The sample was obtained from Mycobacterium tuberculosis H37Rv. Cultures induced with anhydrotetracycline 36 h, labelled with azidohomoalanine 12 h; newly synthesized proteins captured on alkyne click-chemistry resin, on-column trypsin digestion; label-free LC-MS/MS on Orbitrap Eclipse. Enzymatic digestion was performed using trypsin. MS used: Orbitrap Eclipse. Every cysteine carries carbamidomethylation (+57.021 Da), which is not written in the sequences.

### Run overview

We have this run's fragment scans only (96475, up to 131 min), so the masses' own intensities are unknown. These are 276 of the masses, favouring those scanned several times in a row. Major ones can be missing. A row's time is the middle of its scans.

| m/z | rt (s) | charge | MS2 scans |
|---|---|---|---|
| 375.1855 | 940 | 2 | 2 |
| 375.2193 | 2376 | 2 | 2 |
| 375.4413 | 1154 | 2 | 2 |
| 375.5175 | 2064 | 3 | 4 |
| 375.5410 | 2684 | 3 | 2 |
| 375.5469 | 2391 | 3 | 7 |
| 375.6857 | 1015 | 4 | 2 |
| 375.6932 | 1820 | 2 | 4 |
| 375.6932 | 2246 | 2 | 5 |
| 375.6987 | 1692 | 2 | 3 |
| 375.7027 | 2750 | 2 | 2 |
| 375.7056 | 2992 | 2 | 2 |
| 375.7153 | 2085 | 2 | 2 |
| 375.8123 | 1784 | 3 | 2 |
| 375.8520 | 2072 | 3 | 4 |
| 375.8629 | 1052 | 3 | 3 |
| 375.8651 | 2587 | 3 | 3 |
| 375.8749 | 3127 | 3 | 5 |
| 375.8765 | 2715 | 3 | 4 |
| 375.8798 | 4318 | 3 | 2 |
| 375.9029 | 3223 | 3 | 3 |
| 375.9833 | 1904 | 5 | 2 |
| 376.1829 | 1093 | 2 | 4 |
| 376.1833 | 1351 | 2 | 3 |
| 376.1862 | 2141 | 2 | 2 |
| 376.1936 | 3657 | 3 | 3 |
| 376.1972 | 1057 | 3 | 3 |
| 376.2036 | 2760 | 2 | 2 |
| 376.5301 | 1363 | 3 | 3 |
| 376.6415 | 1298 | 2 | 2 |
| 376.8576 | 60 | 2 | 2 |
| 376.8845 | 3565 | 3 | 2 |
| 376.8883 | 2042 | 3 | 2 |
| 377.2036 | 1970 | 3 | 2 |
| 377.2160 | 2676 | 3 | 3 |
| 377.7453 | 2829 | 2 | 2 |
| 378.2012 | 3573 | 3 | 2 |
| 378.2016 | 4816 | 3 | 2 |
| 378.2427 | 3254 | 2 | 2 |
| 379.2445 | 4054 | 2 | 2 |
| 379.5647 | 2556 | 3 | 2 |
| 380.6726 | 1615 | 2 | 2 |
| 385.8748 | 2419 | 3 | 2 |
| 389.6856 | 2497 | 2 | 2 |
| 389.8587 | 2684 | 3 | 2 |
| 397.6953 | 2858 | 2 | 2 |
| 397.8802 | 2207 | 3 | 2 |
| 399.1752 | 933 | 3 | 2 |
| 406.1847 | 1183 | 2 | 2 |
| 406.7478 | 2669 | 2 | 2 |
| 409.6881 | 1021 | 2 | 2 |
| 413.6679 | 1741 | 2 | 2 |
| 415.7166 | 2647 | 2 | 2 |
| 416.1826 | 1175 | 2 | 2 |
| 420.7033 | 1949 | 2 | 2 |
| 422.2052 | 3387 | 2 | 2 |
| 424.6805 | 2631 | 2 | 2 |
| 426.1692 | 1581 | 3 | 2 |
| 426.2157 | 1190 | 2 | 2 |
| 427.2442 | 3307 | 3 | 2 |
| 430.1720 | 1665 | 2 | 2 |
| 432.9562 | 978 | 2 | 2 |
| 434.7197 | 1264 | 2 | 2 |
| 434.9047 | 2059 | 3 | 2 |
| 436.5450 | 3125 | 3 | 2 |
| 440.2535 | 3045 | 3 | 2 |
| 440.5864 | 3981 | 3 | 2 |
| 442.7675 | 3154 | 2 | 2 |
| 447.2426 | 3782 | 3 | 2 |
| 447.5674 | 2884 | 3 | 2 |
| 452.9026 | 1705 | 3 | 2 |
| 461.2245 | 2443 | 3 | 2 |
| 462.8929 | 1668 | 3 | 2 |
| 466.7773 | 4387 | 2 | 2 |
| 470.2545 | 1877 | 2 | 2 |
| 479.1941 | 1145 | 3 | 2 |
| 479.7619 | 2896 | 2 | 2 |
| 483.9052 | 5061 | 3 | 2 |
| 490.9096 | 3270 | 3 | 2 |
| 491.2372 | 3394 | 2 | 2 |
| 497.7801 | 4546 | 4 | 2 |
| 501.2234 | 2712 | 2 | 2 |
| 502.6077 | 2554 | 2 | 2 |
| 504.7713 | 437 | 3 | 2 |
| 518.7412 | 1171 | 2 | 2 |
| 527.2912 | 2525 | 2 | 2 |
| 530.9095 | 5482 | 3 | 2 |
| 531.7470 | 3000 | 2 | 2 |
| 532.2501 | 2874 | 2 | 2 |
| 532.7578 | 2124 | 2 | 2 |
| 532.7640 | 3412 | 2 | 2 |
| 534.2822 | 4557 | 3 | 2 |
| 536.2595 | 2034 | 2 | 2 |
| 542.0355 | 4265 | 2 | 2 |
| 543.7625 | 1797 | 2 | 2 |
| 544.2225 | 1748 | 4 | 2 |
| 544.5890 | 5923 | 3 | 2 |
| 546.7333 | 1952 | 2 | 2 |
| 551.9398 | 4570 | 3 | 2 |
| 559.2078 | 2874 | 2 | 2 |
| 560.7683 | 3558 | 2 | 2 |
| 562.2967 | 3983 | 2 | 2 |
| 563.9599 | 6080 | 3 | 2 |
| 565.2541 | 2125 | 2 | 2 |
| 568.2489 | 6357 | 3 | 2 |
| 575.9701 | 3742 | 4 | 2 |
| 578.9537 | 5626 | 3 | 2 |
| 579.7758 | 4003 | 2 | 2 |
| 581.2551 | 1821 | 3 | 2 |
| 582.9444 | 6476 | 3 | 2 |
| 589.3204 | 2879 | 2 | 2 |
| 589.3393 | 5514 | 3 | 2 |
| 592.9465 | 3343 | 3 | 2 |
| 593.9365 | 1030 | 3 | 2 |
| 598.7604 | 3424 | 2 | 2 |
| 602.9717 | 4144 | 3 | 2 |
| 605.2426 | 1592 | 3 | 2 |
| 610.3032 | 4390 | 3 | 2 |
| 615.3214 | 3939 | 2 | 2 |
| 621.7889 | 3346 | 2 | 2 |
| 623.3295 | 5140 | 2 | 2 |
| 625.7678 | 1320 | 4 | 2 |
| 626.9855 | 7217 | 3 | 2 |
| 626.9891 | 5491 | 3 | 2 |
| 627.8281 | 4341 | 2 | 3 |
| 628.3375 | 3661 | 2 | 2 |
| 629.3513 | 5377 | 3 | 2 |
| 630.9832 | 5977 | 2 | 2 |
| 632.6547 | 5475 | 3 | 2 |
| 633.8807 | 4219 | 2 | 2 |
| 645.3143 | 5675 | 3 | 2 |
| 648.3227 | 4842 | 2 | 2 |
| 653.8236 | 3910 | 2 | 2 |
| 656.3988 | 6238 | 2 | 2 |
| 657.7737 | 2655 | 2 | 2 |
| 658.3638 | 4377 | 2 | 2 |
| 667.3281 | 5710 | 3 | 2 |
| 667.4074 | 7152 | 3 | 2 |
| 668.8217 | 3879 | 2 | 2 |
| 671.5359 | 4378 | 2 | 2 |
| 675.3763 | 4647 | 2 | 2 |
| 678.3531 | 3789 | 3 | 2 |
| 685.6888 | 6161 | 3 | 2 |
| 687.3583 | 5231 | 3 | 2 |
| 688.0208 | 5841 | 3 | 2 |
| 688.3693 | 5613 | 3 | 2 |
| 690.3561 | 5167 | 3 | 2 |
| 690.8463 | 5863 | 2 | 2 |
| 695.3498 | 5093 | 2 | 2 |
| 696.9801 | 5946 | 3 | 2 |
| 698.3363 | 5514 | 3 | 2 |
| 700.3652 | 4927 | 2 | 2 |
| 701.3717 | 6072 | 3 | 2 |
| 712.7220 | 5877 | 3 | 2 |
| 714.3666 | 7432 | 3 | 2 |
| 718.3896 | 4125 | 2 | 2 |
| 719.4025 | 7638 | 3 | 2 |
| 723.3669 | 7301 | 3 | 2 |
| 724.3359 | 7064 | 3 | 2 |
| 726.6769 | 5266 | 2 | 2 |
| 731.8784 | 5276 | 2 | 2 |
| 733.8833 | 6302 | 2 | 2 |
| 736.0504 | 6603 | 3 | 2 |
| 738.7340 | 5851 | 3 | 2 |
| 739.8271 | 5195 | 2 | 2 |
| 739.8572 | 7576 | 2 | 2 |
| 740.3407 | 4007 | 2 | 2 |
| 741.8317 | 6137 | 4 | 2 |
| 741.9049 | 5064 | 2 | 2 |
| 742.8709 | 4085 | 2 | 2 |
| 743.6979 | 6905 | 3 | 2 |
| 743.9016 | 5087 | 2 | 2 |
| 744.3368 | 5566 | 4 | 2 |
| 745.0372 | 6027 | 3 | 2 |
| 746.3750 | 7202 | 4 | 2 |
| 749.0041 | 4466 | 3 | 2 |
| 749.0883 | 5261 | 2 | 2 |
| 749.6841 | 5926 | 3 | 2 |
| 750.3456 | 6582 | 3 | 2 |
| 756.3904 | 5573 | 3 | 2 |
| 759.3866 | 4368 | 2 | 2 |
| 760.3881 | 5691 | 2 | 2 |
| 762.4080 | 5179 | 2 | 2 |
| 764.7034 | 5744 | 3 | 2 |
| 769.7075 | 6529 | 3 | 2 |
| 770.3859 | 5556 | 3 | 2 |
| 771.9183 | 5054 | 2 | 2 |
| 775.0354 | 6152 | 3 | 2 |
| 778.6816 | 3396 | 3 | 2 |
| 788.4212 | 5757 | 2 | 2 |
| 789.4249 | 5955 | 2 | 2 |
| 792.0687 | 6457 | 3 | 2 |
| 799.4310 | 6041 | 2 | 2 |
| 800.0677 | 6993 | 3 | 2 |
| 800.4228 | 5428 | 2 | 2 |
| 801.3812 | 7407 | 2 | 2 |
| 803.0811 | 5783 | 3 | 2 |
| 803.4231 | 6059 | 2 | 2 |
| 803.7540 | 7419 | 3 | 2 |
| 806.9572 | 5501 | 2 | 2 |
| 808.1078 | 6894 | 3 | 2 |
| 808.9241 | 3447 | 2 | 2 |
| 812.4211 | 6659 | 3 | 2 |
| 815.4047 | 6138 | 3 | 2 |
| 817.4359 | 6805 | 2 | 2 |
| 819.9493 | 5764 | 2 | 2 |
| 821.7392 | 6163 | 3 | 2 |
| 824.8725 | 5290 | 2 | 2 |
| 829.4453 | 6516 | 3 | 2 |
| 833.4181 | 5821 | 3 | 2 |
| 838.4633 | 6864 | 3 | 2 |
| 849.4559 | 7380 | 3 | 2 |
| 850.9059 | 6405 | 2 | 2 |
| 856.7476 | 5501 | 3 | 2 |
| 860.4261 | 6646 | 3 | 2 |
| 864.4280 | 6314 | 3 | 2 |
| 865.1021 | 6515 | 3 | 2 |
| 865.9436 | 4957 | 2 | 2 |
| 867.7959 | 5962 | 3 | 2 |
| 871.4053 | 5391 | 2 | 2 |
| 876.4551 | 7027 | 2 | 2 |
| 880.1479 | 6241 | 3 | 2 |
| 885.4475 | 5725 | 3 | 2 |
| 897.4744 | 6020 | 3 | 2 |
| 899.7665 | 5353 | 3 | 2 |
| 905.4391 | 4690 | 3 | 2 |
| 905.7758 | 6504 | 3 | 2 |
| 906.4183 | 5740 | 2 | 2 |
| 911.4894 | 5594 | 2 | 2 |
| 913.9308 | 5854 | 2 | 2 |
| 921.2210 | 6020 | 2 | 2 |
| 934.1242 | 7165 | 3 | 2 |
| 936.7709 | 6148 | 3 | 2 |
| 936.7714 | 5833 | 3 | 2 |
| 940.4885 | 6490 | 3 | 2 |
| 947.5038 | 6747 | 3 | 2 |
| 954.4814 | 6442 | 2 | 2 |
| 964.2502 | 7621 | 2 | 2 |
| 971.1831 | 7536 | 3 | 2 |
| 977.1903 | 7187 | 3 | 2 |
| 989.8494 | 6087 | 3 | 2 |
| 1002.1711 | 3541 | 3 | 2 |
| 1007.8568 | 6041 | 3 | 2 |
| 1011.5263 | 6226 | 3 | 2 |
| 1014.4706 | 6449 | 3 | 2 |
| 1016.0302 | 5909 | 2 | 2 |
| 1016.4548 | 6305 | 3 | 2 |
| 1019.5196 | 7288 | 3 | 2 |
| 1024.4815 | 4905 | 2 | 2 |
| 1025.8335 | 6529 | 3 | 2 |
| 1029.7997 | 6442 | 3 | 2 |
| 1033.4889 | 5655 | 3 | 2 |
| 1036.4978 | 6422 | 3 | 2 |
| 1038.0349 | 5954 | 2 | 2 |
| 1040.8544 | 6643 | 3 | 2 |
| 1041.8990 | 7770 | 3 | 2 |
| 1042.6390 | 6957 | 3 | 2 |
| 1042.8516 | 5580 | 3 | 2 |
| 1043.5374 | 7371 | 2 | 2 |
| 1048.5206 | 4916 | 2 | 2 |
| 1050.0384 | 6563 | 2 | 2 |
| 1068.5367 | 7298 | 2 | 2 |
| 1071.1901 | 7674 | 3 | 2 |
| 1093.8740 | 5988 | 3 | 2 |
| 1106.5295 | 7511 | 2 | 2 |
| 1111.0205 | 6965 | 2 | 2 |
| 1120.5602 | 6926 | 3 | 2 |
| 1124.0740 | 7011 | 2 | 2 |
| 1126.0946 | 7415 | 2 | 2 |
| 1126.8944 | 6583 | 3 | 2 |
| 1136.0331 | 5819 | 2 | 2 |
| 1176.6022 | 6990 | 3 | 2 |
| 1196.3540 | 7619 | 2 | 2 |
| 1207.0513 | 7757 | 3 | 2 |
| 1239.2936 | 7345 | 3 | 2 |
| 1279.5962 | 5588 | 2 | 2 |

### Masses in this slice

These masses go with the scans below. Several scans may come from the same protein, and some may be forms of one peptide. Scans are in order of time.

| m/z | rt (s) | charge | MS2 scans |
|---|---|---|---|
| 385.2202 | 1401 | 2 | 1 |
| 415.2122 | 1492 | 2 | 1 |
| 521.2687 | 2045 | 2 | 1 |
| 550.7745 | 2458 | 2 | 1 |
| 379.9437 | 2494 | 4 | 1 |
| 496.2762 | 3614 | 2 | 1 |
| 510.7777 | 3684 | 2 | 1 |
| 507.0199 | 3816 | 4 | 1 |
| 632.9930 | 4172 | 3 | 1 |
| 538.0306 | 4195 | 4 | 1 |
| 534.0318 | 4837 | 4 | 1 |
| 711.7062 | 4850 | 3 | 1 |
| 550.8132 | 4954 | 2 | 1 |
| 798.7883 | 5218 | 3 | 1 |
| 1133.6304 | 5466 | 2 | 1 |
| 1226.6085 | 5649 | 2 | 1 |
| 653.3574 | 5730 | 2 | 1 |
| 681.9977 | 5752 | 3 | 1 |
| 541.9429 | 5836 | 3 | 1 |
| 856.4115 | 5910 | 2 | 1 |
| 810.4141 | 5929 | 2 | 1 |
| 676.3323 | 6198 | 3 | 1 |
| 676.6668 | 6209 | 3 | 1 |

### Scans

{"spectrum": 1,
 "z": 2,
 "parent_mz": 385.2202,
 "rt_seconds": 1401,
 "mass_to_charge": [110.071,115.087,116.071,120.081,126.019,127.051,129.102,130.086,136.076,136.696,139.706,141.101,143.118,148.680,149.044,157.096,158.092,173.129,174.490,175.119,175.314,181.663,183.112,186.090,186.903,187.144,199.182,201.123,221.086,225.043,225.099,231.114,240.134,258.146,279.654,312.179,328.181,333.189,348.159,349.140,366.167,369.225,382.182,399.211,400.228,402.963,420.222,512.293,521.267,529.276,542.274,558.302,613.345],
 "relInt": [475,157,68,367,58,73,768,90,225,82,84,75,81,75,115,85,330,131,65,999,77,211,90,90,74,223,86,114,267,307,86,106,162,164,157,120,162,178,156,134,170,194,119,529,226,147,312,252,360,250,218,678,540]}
Best match: GVTLSHR (confidence 99%)
Protein: Long-chain-fatty-acid--CoA ligase FadD13 (fadD35, I6Y0X0)
Peak identities:
y1+ 175.119
y2+ 312.179
y3+ 399.211
y4+ 512.293
y5+ 613.345
b2+ 157.096
b3+ 258.146
y1-NH3+ 158.092
y3-NH3+ 382.182
b3-H2O+ 240.134
a2+ 129.102
Imm-H 110.071

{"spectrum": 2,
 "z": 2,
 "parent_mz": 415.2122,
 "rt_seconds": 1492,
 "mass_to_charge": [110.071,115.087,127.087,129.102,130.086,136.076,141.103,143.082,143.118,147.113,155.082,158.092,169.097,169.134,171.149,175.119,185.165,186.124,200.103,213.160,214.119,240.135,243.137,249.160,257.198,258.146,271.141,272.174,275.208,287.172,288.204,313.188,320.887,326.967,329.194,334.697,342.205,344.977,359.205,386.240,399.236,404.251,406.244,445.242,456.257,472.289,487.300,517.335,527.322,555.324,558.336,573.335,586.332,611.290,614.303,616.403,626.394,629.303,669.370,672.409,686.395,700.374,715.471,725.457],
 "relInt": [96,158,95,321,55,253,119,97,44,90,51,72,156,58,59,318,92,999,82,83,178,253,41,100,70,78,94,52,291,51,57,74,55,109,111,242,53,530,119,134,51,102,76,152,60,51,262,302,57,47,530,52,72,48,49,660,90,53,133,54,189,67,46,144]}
Best match: GGENISPR (confidence 90%)
Protein: Long-chain-fatty-acid--CoA ligase FadD13 (fadD35, I6Y0X0)
Peak identities:
y1+ 175.119
y2+ 272.174
y3+ 359.205
y4+ 472.289
y5+ 586.332
y1-NH3+ 158.092
Probably mixed in: NVVLEKK (2+, m/z 415.26): y1+ 147.113, b2+ 214.119, y2+ 275.208, b3+ 313.188, y3+ 404.251, y4+ 517.335, y5+ 616.403, y6+ 715.471

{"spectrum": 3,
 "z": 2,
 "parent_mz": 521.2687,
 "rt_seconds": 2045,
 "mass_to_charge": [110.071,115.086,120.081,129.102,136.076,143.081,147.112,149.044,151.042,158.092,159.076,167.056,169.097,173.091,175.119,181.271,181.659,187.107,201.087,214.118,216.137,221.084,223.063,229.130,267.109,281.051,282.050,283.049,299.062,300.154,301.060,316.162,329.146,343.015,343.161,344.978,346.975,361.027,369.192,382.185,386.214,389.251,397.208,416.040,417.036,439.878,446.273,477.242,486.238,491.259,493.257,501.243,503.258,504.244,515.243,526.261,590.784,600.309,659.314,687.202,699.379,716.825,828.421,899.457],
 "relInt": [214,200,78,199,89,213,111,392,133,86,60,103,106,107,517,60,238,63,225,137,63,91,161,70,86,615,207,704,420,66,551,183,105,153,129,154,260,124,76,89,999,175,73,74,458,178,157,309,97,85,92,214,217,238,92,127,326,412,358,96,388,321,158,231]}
Best match: AAAEVVDPNR (confidence 99%)
Protein: Long-chain-fatty-acid--CoA ligase FadD13 (fadD35, I6Y0X0)
Peak identities:
y1+ 175.119
y3+ 386.214
y4+ 501.243
y5+ 600.309
y6+ 699.379
y7+ 828.421
y8+ 899.457
b2+ 143.081
b3+ 214.118
b4+ 343.161
y1-NH3+ 158.092
y3-NH3+ 369.192
y9-NH3++ 477.242
a2+ 115.086
AEV internal 300.154

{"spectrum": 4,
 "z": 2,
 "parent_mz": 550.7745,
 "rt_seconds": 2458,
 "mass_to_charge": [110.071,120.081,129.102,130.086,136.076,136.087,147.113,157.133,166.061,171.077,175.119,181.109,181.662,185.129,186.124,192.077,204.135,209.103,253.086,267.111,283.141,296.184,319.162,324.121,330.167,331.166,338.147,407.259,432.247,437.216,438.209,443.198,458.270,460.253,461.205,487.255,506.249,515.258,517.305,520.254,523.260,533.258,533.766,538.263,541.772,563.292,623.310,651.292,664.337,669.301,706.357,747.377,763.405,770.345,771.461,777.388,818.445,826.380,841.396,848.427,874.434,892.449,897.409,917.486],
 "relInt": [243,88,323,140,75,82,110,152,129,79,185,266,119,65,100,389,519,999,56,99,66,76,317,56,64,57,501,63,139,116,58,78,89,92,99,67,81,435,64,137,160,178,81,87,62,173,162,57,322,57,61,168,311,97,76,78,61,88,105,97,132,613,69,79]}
Best match: AHEVTMLDGK (confidence 99%)
Protein: Glutamate synthase [NADPH] small chain (gltD, P9WN19)
Peak identities:
y1+ 147.113
y2+ 204.135
y3+ 319.162
y4+ 432.247
y5+ 563.292
y6+ 664.337
y7+ 763.405
y8+ 892.449
y9++ 515.258
b2+ 209.103
b3+ 338.147
b4+ 437.216
b5+ 538.263
b6+ 669.301
b8+ 897.409
y1-H2O+ 129.102
y1-NH3+ 130.086
y2-H2O+ 186.124
y8-H2O+ 874.434
y8-NH3++ 438.209
y9-H2O++ 506.249
b5-H2O+ 520.254
b6-H2O+ 651.292
a2+ 181.109
p-H2O++ 541.772
HE internal 267.111
EVT internal 330.167
EVTM internal 461.205
Imm-H 110.071

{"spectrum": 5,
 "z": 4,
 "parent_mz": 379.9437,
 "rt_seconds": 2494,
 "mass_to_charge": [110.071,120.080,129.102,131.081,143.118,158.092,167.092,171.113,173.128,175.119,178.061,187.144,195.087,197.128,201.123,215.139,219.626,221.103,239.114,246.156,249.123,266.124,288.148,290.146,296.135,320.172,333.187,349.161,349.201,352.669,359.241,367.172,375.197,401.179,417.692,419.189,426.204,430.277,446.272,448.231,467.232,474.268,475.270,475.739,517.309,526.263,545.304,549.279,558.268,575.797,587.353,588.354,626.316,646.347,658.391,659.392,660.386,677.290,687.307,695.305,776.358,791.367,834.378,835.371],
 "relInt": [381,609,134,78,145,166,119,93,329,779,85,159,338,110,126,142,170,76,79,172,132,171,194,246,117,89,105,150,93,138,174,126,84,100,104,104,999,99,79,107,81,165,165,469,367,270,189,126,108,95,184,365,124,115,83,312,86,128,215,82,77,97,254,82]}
Best match: AGHTVTVFEREDR (confidence 99%)
Protein: Glutamate synthase [NADPH] small chain (gltD, P9WN19)
Peak identities:
y1+ 175.119
y2+ 290.146
y3+ 419.189
y4++ 288.148
y5++ 352.669
y6++ 426.204
y7++ 475.739
y8++ 526.263
y9++ 575.797
y10++ 626.316
b3+ 266.124
b4+ 367.172
y1-NH3+ 158.092
y3-H2O+ 401.179
y4-NH3+ 558.268
y5-NH3+ 687.307
y6-NH3+ 834.378
y6-NH3++ 417.692
b4-H2O+ 349.161
b5-H2O+ 448.231
b6-H2O+ 549.279
GH-CO internal 167.092
TV-CO internal 173.128
GH internal 195.087
TV internal 201.123
HT-H2O internal 221.103
HT internal 239.114
GHT internal 296.135
Imm-H 110.071
Imm-F 120.080

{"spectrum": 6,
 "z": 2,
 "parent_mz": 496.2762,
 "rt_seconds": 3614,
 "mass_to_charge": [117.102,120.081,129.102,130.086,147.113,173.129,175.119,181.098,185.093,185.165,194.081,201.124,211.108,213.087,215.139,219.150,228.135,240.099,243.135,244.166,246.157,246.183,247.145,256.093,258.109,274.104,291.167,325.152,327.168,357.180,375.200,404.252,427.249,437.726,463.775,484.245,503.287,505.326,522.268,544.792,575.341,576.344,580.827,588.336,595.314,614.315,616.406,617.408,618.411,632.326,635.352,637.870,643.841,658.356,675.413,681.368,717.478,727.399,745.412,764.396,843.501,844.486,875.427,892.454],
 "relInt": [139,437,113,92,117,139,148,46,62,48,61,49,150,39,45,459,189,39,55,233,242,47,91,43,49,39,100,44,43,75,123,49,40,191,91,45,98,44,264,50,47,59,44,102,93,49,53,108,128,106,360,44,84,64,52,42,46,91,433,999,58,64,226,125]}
Best match: FVLETGTPK (confidence 99%)
Protein: Thymidylate synthase ThyA (thyA, P9WFR9)
Peak identities:
y1+ 147.113
y2+ 244.166
y5+ 503.287
y6+ 632.326
y7+ 745.412
y8+ 844.486
b2+ 247.145
y1-H2O+ 129.102
y1-NH3+ 130.086
y6-H2O+ 614.315
y7-H2O+ 727.399
a2+ 219.150
Imm-F 120.081
Probably mixed in: VQELFEAR (2+, m/z 496.26): y1+ 175.119, b2+ 228.135, y2+ 246.157, b3+ 357.180, y3+ 375.200, y4+ 522.268, y5+ 635.352, y6+ 764.396, y7+ 892.454

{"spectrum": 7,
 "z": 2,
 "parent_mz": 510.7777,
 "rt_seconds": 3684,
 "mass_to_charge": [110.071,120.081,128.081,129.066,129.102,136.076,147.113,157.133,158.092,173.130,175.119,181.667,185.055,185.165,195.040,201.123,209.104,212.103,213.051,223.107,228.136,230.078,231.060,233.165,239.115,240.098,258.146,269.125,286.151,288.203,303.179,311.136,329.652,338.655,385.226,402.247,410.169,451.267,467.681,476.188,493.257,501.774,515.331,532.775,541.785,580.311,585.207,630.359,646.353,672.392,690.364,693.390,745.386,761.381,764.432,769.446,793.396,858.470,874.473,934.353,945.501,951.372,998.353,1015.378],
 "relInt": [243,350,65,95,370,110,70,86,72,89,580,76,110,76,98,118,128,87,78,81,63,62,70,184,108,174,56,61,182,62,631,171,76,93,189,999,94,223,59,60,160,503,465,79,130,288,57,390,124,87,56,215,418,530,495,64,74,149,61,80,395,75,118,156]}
Best match: QQALEYLR (confidence 99%)
Protein: Long-chain-fatty-acid--CoA ligase FadD13 (fadD35, I6Y0X0)
Peak identities:
y1+ 175.119
y2+ 288.203
y3+ 451.267
y4+ 580.311
y5+ 693.390
y6+ 764.432
y1-NH3+ 158.092
y7-H2O+ 874.473
b2-H2O+ 239.115
b2-NH3+ 240.098
b3-NH3+ 311.136
p-H2O++ 501.774
Imm-Y 136.076
Probably mixed in: DNM[+15.9949]AHSLDDLVQR (3+, m/z 510.57): b2+ 230.078, y2+ 303.179, y3+ 402.247, y4+ 515.331, b5+ 585.207, y5+ 630.359, y6+ 745.386, y7+ 858.470, y8+ 945.501, b9+ 1015.378

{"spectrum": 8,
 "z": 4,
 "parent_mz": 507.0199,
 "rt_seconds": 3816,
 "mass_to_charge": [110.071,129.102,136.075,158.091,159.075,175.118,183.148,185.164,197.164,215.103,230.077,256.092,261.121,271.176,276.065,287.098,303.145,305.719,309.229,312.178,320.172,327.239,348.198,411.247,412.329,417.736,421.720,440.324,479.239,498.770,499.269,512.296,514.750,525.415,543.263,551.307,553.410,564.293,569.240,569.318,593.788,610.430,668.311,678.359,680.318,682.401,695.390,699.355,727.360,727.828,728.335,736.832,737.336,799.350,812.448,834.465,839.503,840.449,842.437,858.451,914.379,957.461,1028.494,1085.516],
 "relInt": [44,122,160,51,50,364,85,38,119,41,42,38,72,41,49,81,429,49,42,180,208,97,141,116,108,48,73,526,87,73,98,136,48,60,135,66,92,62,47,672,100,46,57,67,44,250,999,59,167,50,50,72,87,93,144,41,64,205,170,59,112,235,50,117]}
Best match: KVVIIGGGDTGADCLGTVHR (confidence 99%)
Protein: Glutamate synthase [NADPH] small chain (gltD, P9WN19)
Peak identities:
y1+ 175.118
y2+ 312.178
y3+ 411.247
y4+ 512.296
y5+ 569.318
y6+ 682.401
y7+ 842.437
y7++ 421.720
y8+ 957.461
y8++ 479.239
y9+ 1028.494
y9++ 514.750
y10+ 1085.516
y10++ 543.263
y11++ 593.788
y15++ 736.832
b3+ 327.239
b4+ 440.324
b5+ 553.410
b6+ 610.430
b6++ 305.719
b9+ 839.503
y1-NH3+ 158.091
y5-H2O+ 551.307
y15-H2O++ 727.828
b3-H2O+ 309.229
a4+ 412.329
a5+ 525.415
TG internal 159.075
GGD internal 230.077
DC internal 276.065
GGGD internal 287.098
Imm-H 110.071
y15-H2O++ isotope 728.335
y15++ isotope 737.336

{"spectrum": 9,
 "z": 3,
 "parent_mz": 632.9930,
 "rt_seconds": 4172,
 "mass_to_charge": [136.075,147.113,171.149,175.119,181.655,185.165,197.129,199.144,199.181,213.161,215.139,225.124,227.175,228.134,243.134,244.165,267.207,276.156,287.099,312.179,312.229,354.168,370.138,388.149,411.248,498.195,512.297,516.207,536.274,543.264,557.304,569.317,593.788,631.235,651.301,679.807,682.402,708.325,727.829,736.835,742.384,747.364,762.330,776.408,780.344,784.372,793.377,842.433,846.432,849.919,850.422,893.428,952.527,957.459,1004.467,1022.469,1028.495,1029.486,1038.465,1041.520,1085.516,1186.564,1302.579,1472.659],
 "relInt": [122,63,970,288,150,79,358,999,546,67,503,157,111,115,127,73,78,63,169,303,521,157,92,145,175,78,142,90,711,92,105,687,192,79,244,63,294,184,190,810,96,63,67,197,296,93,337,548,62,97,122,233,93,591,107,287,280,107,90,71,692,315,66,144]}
Relative to scan 8, the neutral mass is about 128.09 Da lighter. The peaks in common include scan 8's y6+, y7+, y8+, y9+, y10+, y10++, y11++ and y15++. Shifted by that mass: that scan's b3+ to 199.144 (b2+ here), b4+ to 312.229 (b3+ here).
Best match: VVIIGGGDTGADCLGTVHR (confidence 99%)
Protein: Glutamate synthase [NADPH] small chain (gltD, P9WN19)
Peak identities:
y1+ 175.119
y2+ 312.179
y3+ 411.248
y4+ 512.297
y5+ 569.317
y6+ 682.402
y7+ 842.433
y8+ 957.459
y9+ 1028.495
y10+ 1085.516
y10++ 543.264
y11+ 1186.564
y11++ 593.788
y12++ 651.301
y13++ 679.807
y14++ 708.325
y15+ 1472.659
y15++ 736.835
y16++ 793.377
y17++ 849.919
b2+ 199.144
b3+ 312.229
y5-H2O++ 276.156
y15-H2O++ 727.829
y16-H2O++ 784.372
a2+ 171.149
VI-CO internal 185.165
II-CO internal 199.181
VI internal 213.161
II internal 227.175
IGG internal 228.134
GGGD internal 287.099
y17++ isotope 850.422
Probably mixed in: EIELEDPYEK (2+, m/z 632.80): y1+ 147.113, b2+ 243.134, y4+ 536.274, y6+ 780.344, y7+ 893.428, y8+ 1022.469

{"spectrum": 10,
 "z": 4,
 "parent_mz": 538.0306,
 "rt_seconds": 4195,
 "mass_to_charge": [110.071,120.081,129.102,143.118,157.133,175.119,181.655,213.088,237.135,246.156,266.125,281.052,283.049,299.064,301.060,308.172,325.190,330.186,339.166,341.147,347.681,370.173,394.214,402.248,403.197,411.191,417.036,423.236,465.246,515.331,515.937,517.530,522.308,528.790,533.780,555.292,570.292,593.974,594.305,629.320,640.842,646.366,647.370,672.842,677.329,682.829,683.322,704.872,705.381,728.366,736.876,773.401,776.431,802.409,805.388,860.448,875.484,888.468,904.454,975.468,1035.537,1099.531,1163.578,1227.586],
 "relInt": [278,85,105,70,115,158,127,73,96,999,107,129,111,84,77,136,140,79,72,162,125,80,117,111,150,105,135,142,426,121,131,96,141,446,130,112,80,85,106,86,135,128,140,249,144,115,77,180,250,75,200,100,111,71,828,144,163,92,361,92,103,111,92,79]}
Best match: QGAIAVHQFEIM[+15.9949]PRPPDAR (confidence 90%)
Protein: Glutamate synthase [NADPH] small chain (gltD, P9WN19)
Peak identities:
y1+ 175.119
y2+ 246.156
y5+ 555.292
y11++ 672.842
y12++ 736.876
y13++ 805.388
y14+++ 570.292
y15+++ 593.974
y6-NH3++ 347.681
y11-CH4SO++ 640.842
y12-CH4SO++ 704.872
y12-NH3++ 728.366
y13-CH4SO++ 773.401
b5-H2O+ 423.236
b6-H2O+ 522.308
b7-H2O++ 330.186
b8-H2O++ 394.214
p-NH3++++ 533.780
AVH internal 308.172
Imm-H 110.071
Imm-F 120.081
y15+++ isotope 594.305
y12-CH4SO++ isotope 705.381

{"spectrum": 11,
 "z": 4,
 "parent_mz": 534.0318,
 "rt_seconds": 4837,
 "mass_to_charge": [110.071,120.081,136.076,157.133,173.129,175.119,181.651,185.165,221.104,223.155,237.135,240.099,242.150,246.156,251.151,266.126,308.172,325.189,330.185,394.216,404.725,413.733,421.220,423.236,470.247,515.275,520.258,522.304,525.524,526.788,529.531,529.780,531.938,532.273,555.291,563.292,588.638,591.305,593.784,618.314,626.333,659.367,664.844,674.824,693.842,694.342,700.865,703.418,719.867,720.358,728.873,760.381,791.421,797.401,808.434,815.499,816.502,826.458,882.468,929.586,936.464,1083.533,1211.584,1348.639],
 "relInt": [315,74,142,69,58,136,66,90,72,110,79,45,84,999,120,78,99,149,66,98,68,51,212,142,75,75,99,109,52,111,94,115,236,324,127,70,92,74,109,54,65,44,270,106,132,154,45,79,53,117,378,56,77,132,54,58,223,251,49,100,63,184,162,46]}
Relative to scan 10, the neutral mass is about 16.00 Da lighter. Recurring here: scan 10's y1+, y2+ and y5+. Moved by the same mass, divided by the ion's charge: that scan's y11++ to 664.844, y12++ to 728.873, y13++ to 797.401, y15+++ to 588.638.
Best match: QGAIAVHQFEIMPRPPDAR (confidence 99%)
Protein: Glutamate synthase [NADPH] small chain (gltD, P9WN19)
Peak identities:
y1+ 175.119
y2+ 246.156
y5+ 555.291
y7+ 808.434
y7++ 404.725
y8++ 470.247
y9++ 526.788
y10++ 591.305
y11++ 664.844
y12++ 728.873
y13++ 797.401
y13+++ 531.938
y15+++ 588.638
y16+++ 626.333
y7-NH3+ 791.421
y12-H2O++ 719.867
y12-NH3++ 720.358
b3-NH3+ 240.099
b5-H2O+ 423.236
b6-H2O+ 522.304
b7-H2O+ 659.367
b7-H2O++ 330.185
b8-H2O++ 394.216
b10-H2O++ 532.273
p-H2O++++ 529.531
p-NH3++++ 529.780
VH internal 237.135
GAI internal 242.150
HQ internal 266.126
AVH internal 308.172
PRPPD internal 563.292
Imm-H 110.071
Imm-F 120.081

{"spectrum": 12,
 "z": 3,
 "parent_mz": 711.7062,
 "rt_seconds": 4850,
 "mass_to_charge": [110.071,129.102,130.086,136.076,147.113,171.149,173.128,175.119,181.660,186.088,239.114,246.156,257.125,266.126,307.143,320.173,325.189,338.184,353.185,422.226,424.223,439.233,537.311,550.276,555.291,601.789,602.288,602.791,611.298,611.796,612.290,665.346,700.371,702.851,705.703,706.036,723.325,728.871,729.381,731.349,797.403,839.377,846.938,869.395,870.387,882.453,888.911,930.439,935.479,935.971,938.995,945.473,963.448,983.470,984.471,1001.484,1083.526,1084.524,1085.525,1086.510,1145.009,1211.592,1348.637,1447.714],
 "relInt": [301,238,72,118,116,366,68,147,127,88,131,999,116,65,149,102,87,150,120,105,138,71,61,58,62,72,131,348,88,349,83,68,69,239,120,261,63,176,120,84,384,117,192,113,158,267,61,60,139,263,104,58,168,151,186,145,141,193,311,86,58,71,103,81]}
Same neutral mass as scan 11, at another charge and at about the same time. Shared peaks include scan 11's y1+, y2+, y5+, y12++ and y13++.
Best match: QGAIAVHQFEIMPRPPDAR (confidence 99%)
Protein: Glutamate synthase [NADPH] small chain (gltD, P9WN19)
Peak identities:
y1+ 175.119
y2+ 246.156
y5+ 555.291
y12++ 728.871
y13++ 797.403
y14++ 846.938
y15++ 882.453
y16++ 938.995
b2+ 186.088
b3+ 257.125
b3-H2O+ 239.114
b4-NH3+ 353.185
b5-NH3+ 424.223
b9-NH3+ 935.479
b13-H2O++ 702.851
b17-NH3++ 935.971
p-H2O+++ 705.703
p-NH3+++ 706.036
HQ internal 266.126
Imm-H 110.071

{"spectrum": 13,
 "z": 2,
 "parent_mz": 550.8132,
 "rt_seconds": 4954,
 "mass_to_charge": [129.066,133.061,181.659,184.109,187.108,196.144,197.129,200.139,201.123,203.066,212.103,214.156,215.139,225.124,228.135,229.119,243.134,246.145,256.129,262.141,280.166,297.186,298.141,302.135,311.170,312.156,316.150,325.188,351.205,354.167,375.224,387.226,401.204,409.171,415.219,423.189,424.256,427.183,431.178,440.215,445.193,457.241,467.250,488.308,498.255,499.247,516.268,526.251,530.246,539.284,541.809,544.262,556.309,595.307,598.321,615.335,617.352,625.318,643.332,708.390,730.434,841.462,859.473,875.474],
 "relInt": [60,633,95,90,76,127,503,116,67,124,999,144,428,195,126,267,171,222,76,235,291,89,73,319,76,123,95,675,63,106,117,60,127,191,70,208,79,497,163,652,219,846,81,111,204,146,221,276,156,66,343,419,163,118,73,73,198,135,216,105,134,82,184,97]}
Best match: QIELEIIDK (confidence 99%)
Protein: Glutamate synthase [NADPH] small chain (gltD, P9WN19)
Peak identities:
y2+ 262.141
y3+ 375.224
y4+ 488.308
y5+ 617.352
y6+ 730.434
y7+ 859.473
y7-H2O+ 841.462
b2-NH3+ 225.124
b3-NH3+ 354.167
b4-NH3+ 467.250
b5-H2O+ 595.307
b6-H2O+ 708.390
a2+ 214.156
p-H2O++ 541.809
Probably mixed in: ELSDVVPNLN (2+, m/z 550.29): y1+ 133.061, b2+ 243.134, y2+ 246.145, b4+ 445.193, y4+ 457.241, b5+ 544.262, y5+ 556.309, b6+ 643.332

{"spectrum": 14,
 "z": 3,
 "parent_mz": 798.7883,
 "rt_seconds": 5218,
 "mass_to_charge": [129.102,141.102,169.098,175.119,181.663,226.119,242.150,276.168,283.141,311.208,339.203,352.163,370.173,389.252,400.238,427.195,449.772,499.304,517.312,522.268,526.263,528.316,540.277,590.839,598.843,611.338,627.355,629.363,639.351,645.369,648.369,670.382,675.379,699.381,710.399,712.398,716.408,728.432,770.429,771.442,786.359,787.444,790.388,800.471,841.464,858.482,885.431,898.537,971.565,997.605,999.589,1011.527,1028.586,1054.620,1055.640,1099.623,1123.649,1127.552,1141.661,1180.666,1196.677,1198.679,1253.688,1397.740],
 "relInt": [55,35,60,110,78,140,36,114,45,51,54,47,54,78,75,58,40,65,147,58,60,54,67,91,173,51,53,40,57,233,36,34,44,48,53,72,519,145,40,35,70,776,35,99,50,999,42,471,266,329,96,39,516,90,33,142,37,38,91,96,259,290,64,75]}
Best match: KLTGQTVAVVGSGPAGLAAAQQLTR (confidence 99%)
Protein: Glutamate synthase [NADPH] small chain (gltD, P9WN19)
Peak identities:
y1+ 175.119
y2+ 276.168
y3+ 389.252
y4+ 517.312
y5+ 645.369
y6+ 716.408
y7+ 787.444
y8+ 858.482
y9+ 971.565
y10+ 1028.586
y11+ 1099.623
y12+ 1196.677
y12++ 598.843
y13+ 1253.688
y13++ 627.355
y15+ 1397.740
y15++ 699.381
b5+ 528.316
b6+ 629.363
b7+ 728.432
b8++ 400.238
b9+ 898.537
b9++ 449.772
b10+ 997.605
b10++ 499.304
b11+ 1054.620
b12+ 1141.661
b13+ 1198.679
b14++ 648.369
b16++ 712.398
b12-H2O+ 1123.649
b13-H2O+ 1180.666
b13-H2O++ 590.839
b15-NH3++ 675.379
PA-CO internal 141.102
PA internal 169.098
GPA internal 226.119
QL internal 242.150
GPAG internal 283.141
PAGL internal 339.203

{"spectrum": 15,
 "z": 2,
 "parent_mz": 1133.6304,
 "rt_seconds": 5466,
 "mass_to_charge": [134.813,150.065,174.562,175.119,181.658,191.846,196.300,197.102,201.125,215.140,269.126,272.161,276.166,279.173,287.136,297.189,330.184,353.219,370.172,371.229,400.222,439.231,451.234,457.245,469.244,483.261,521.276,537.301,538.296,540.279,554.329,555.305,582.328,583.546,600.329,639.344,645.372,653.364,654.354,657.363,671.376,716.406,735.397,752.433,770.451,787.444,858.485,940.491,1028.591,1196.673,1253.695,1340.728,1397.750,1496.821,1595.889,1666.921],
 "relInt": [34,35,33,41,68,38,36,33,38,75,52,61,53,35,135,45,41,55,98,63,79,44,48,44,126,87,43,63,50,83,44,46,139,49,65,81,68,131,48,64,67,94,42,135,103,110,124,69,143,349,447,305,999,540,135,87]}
Compared with scan 14, this peptide measures about 128.10 Da lighter. Recurring here: scan 14's y5+, y6+, y7+, y8+, y10+, y12+, y13+ and y15+. Moved by the same mass: scan 14's b5+ to 400.222 (b4+ here), b7+ to 600.329 (b6+ here), b9+ to 770.451 (b8+ here).
Best match: LTGQTVAVVGSGPAGLAAAQQLTR (confidence 99%)
Protein: Glutamate synthase [NADPH] small chain (gltD, P9WN19)
Peak identities:
y1+ 175.119
y2+ 276.166
y5+ 645.372
y6+ 716.406
y7+ 787.444
y8+ 858.485
y10+ 1028.591
y12+ 1196.673
y13+ 1253.695
y14+ 1340.728
y15+ 1397.750
y16+ 1496.821
y17+ 1595.889
y18+ 1666.921
b2+ 215.140
b3+ 272.161
b4+ 400.222
b6+ 600.329
b7+ 671.376
b8+ 770.451
b5-H2O+ 483.261
b6-H2O+ 582.328
b7-H2O+ 653.364
b7-NH3+ 654.354
b8-H2O+ 752.433
TV internal 201.125
TGQ-H2O internal 269.126
TGQ internal 287.136
TVAV internal 371.229

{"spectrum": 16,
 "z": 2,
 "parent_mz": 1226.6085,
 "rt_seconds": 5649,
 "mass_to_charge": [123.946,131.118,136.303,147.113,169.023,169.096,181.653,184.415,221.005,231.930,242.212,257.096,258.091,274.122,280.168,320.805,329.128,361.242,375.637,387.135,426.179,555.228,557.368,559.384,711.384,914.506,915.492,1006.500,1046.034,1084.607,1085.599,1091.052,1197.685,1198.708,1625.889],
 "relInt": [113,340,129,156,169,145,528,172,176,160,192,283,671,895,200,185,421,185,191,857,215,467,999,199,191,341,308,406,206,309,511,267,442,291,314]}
Best match: LCPAPCEPACVLGINQDPVTIK (confidence 90%)
Protein: Glutamate synthase [NADPH] small chain (gltD, P9WN19)
Peak identities:
y1+ 147.113
y3+ 361.242
y5+ 557.368
y8+ 914.506
y10+ 1084.607
y11+ 1197.685
b2+ 274.122
CPA internal 329.128
PCE internal 387.135
CPAP internal 426.179
PAPCE internal 555.228

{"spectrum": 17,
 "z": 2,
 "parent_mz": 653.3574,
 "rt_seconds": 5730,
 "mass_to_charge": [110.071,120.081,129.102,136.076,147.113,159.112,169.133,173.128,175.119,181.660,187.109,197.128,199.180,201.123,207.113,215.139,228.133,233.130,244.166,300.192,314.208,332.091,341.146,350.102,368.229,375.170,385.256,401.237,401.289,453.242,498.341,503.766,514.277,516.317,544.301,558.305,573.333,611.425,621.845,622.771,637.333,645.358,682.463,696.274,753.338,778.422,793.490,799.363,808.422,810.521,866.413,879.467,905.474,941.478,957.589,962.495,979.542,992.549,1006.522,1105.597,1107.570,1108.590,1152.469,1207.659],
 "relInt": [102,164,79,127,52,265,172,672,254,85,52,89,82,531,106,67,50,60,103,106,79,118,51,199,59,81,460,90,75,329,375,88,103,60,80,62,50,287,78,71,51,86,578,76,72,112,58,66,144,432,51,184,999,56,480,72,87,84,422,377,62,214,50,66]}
Best match: SIVTPYEDLLR (confidence 99%)
Protein: Thymidylate synthase ThyA (thyA, P9WFR9)
Peak identities:
y1+ 175.119
y3+ 401.289
y4+ 516.317
y5+ 645.358
y6+ 808.422
y7+ 905.474
y7++ 453.242
y8+ 1006.522
y8++ 503.766
y9+ 1105.597
b2+ 201.123
b3+ 300.192
b4+ 401.237
a2+ 173.128
IVT internal 314.208
Imm-Y 136.076
Probably mixed in: DSM[+15.9949]FQAILPLR (2+, m/z 653.85): b3+ 350.102, y3+ 385.256, y4+ 498.341, y5+ 611.425, y6+ 682.463, y7+ 810.521, y8+ 957.589

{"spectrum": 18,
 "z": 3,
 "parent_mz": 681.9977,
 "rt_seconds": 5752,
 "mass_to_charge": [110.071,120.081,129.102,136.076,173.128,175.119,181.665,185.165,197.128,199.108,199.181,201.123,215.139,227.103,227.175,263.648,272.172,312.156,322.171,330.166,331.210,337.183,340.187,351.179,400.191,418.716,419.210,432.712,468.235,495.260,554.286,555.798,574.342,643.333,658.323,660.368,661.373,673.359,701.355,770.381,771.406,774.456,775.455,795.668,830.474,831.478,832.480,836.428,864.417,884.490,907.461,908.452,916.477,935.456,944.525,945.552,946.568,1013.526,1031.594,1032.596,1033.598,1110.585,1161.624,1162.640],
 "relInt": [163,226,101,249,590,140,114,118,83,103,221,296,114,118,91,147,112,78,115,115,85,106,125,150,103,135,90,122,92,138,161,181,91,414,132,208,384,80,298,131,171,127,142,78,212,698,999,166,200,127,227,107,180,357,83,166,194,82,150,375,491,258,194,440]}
Best match: unknown

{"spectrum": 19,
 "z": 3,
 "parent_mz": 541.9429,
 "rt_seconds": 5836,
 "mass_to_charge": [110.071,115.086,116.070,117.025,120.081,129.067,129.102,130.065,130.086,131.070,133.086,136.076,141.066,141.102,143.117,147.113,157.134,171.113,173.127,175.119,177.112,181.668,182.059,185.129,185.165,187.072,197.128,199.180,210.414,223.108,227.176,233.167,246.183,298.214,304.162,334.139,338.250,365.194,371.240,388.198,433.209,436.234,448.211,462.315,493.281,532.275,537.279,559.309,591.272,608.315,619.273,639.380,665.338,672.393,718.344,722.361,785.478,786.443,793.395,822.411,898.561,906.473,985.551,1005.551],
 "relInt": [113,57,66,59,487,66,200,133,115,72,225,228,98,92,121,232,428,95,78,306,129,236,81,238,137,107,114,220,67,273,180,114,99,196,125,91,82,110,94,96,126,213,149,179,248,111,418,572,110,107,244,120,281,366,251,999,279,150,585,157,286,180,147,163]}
Best match: ADFDAVVLAGGATAW[+3.9949]R (confidence 90%)
Protein: Glutamate synthase [NADPH] small chain (gltD, P9WN19)
Peak identities:
y1+ 175.119
y2+ 365.194
y3+ 436.234
y4+ 537.279
y5+ 608.315
y6+ 665.338
y7+ 722.361
y8+ 793.395
y9+ 906.473
y10+ 1005.551
b2+ 187.072
b3+ 334.139
b6+ 619.273
b7+ 718.344
y8-H2O++ 388.198
FDAV internal 433.209
Imm-F 120.081

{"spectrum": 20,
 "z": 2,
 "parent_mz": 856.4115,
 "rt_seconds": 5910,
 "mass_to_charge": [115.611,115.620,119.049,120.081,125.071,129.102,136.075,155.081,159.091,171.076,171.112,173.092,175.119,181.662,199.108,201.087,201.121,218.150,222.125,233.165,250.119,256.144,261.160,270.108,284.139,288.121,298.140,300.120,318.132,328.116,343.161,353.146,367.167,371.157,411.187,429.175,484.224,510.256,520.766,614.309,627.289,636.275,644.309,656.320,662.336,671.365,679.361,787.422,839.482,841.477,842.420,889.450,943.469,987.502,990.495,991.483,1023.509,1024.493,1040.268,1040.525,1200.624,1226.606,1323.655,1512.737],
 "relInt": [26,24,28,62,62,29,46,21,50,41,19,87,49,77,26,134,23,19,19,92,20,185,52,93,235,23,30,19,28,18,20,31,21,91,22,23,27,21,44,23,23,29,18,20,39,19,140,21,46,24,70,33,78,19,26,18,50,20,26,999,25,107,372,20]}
Best match: AESTPWPTYPLMYR (confidence 99%)
Protein: Glutamate synthase [NADPH] small chain (gltD, P9WN19)
Peak identities:
y1+ 175.119
y5+ 679.361
y6+ 842.420
y7+ 943.469
y8+ 1040.525
y8++ 520.766
y9+ 1226.606
y10+ 1323.655
y10++ 662.336
b2+ 201.087
b3+ 288.121
y8-NH3+ 1023.509
b3-H2O+ 270.108
b4-H2O+ 371.157
a2+ 173.092
TP-CO internal 171.112
TP internal 199.108
PW-CO internal 256.144
PW internal 284.139
EST-H2O internal 300.120
EST internal 318.132
Imm-Y 136.075
Imm-W 159.091

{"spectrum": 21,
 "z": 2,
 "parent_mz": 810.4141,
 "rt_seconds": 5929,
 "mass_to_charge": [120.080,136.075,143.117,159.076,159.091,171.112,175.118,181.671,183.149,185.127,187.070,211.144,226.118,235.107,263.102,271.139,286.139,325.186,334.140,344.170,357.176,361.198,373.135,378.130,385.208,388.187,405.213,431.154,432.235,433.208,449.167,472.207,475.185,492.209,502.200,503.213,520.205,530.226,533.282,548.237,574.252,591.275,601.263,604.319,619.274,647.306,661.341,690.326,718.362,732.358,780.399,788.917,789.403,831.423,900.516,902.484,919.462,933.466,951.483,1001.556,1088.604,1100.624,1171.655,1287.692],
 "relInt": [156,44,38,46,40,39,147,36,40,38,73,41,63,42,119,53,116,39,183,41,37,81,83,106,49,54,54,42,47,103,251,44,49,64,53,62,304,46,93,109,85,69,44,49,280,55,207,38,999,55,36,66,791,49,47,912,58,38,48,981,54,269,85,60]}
Compared with scan 19, the neutral mass is about 3.99 Da lighter. Recurring here: that scan's b2+, b3+, b6+ and y1+. Moved by the same mass: scan 19's y2+ to 361.198, y3+ to 432.235, y4+ to 533.282, y5+ to 604.319, y6+ to 661.341.
Best match: ADFDAVVLAGGATAWR (confidence 99%)
Protein: Glutamate synthase [NADPH] small chain (gltD, P9WN19)
Peak identities:
y1+ 175.118
y2+ 361.198
y3+ 432.235
y4+ 533.282
y5+ 604.319
y6+ 661.341
y7+ 718.362
y8+ 789.403
y9+ 902.484
y10+ 1001.556
y11+ 1100.624
y12+ 1171.655
b2+ 187.070
b3+ 334.140
b4+ 449.167
b5+ 520.205
b6+ 619.274
b8+ 831.423
y2-NH3+ 344.170
b4-H2O+ 431.154
b6-H2O+ 601.263
a2+ 159.076
a5+ 492.209
a6+ 591.275
AV-CO internal 143.117
AV internal 171.112
LA internal 185.127
DF-CO internal 235.107
DF internal 263.102
DAV internal 286.139
DFD internal 378.130
DAVV internal 385.208
FDAV internal 433.208
Imm-F 120.080
Imm-W 159.091

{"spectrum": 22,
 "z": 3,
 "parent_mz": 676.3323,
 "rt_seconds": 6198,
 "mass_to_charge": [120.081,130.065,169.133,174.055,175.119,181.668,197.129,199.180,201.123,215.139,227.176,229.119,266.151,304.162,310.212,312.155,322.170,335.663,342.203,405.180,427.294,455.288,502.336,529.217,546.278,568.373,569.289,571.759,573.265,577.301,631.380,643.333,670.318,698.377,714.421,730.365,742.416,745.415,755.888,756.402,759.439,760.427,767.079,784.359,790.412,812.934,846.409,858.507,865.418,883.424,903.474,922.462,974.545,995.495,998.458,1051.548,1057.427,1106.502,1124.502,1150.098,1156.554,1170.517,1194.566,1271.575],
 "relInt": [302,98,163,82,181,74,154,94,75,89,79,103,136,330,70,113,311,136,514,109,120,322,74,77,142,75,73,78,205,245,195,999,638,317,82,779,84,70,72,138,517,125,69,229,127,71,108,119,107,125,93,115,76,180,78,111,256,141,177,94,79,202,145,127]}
Best match: ELEGVHQAMEFLPWANR (confidence 90%)
Protein: Glutamate synthase [NADPH] small chain (gltD, P9WN19)
Peak identities:
y1+ 175.119
y4+ 546.278
y5+ 643.333
y5++ 322.170
y6+ 756.402
y7+ 903.474
b10+ 1124.502
b11+ 1271.575
b8-H2O+ 846.409
b10-H2O+ 1106.502
a2+ 215.139
p-H2O+++ 670.318
Imm-F 120.081
Probably mixed in: LLDLLPPAPVDVNPPGDER (3+, m/z 676.37): b2+ 227.176, y2+ 304.162, b3+ 342.203, b4+ 455.288, b5+ 568.373, y5+ 573.265, y7+ 784.359, y8+ 883.424, y9+ 998.458

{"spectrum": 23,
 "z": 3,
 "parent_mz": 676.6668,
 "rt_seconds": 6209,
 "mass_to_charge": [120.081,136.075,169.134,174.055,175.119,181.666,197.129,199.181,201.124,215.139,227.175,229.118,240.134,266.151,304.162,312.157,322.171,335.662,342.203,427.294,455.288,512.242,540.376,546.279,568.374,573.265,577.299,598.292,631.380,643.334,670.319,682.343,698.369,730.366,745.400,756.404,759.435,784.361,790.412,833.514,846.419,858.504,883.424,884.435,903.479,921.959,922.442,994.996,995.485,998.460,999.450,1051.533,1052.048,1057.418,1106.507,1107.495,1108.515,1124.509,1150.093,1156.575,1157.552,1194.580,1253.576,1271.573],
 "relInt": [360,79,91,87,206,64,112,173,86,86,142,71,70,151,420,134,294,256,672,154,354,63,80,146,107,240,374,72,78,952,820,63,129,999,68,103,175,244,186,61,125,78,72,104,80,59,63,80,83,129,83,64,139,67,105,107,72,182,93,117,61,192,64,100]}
Best match: ELEGVHQAMEFLPWANR as its M+1 isotope (confidence 80%); or other (confidence 20%)
Protein: Glutamate synthase [NADPH] small chain (gltD, P9WN19), if the peptide is right
Peak identities:
y1+ 175.119
y4+ 546.279
y5+ 643.334
y5++ 322.171
y6+ 756.404
y7+ 903.479
b10+ 1124.509
b11+ 1271.573
b8-H2O+ 846.419
b10-H2O+ 1106.507
b10-NH3+ 1107.495
b11-H2O+ 1253.576
a2+ 215.139
p-H2O+++ 670.319
Imm-F 120.081

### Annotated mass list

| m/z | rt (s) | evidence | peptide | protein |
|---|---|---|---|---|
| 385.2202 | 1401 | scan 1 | GVTLSHR | fadD35 |
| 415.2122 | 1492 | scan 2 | GGENISPR | fadD35 |
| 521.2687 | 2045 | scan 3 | AAAEVVDPNR | fadD35 |
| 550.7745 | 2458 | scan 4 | AHEVTMLDGK | gltD |
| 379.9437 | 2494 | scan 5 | AGHTVTVFEREDR | gltD |
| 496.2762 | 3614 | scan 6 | FVLETGTPK | thyA |
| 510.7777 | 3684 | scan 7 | QQALEYLR | fadD35 |
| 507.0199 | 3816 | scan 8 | KVVIIGGGDTGADCLGTVHR | gltD |
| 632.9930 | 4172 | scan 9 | VVIIGGGDTGADCLGTVHR | gltD |
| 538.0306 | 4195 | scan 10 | QGAIAVHQFEIM[+15.9949]PRPPDAR | gltD |
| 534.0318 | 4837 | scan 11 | QGAIAVHQFEIMPRPPDAR | gltD |
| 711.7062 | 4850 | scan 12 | QGAIAVHQFEIMPRPPDAR | gltD |
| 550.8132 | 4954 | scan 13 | QIELEIIDK | gltD |
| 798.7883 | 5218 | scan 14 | KLTGQTVAVVGSGPAGLAAAQQLTR | gltD |
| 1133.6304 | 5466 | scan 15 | LTGQTVAVVGSGPAGLAAAQQLTR | gltD |
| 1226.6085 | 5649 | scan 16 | LCPAPCEPACVLGINQDPVTIK | gltD |
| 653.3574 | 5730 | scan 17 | SIVTPYEDLLR | thyA |
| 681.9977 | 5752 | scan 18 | unknown | - |
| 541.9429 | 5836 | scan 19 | ADFDAVVLAGGATAW[+3.9949]R | gltD |
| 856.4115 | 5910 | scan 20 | AESTPWPTYPLMYR | gltD |
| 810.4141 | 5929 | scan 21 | ADFDAVVLAGGATAWR | gltD |
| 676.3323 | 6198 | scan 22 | ELEGVHQAMEFLPWANR | gltD |
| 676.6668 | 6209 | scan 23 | ELEGVHQAMEFLPWANR as its M+1 isotope (uncertain) | gltD, if the peptide is right |

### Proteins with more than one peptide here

- Scans 1, 2, 3 and 7: 4 peptides of Long-chain-fatty-acid--CoA ligase FadD13 (fadD35, I6Y0X0). These scans cover residues 2-11, 205-211, 445-452 and 537-544 of its 547 residues.
- Scans 4, 5, 8, 9, 10, 11, 12, 13, 14, 15, 16, 19, 20, 21 and 22: 12 peptides of Glutamate synthase [NADPH] small chain (gltD, P9WN19). These scans cover residues 97-127, 141-178, 228-243, 251-267, 289-341 and 373-382 of its 488 residues. Scan 23 may belong here too.
- Scans 6 and 17: 2 peptides of Thymidylate synthase ThyA (thyA, P9WFR9). These scans cover residues 2-21 of its 266 residues.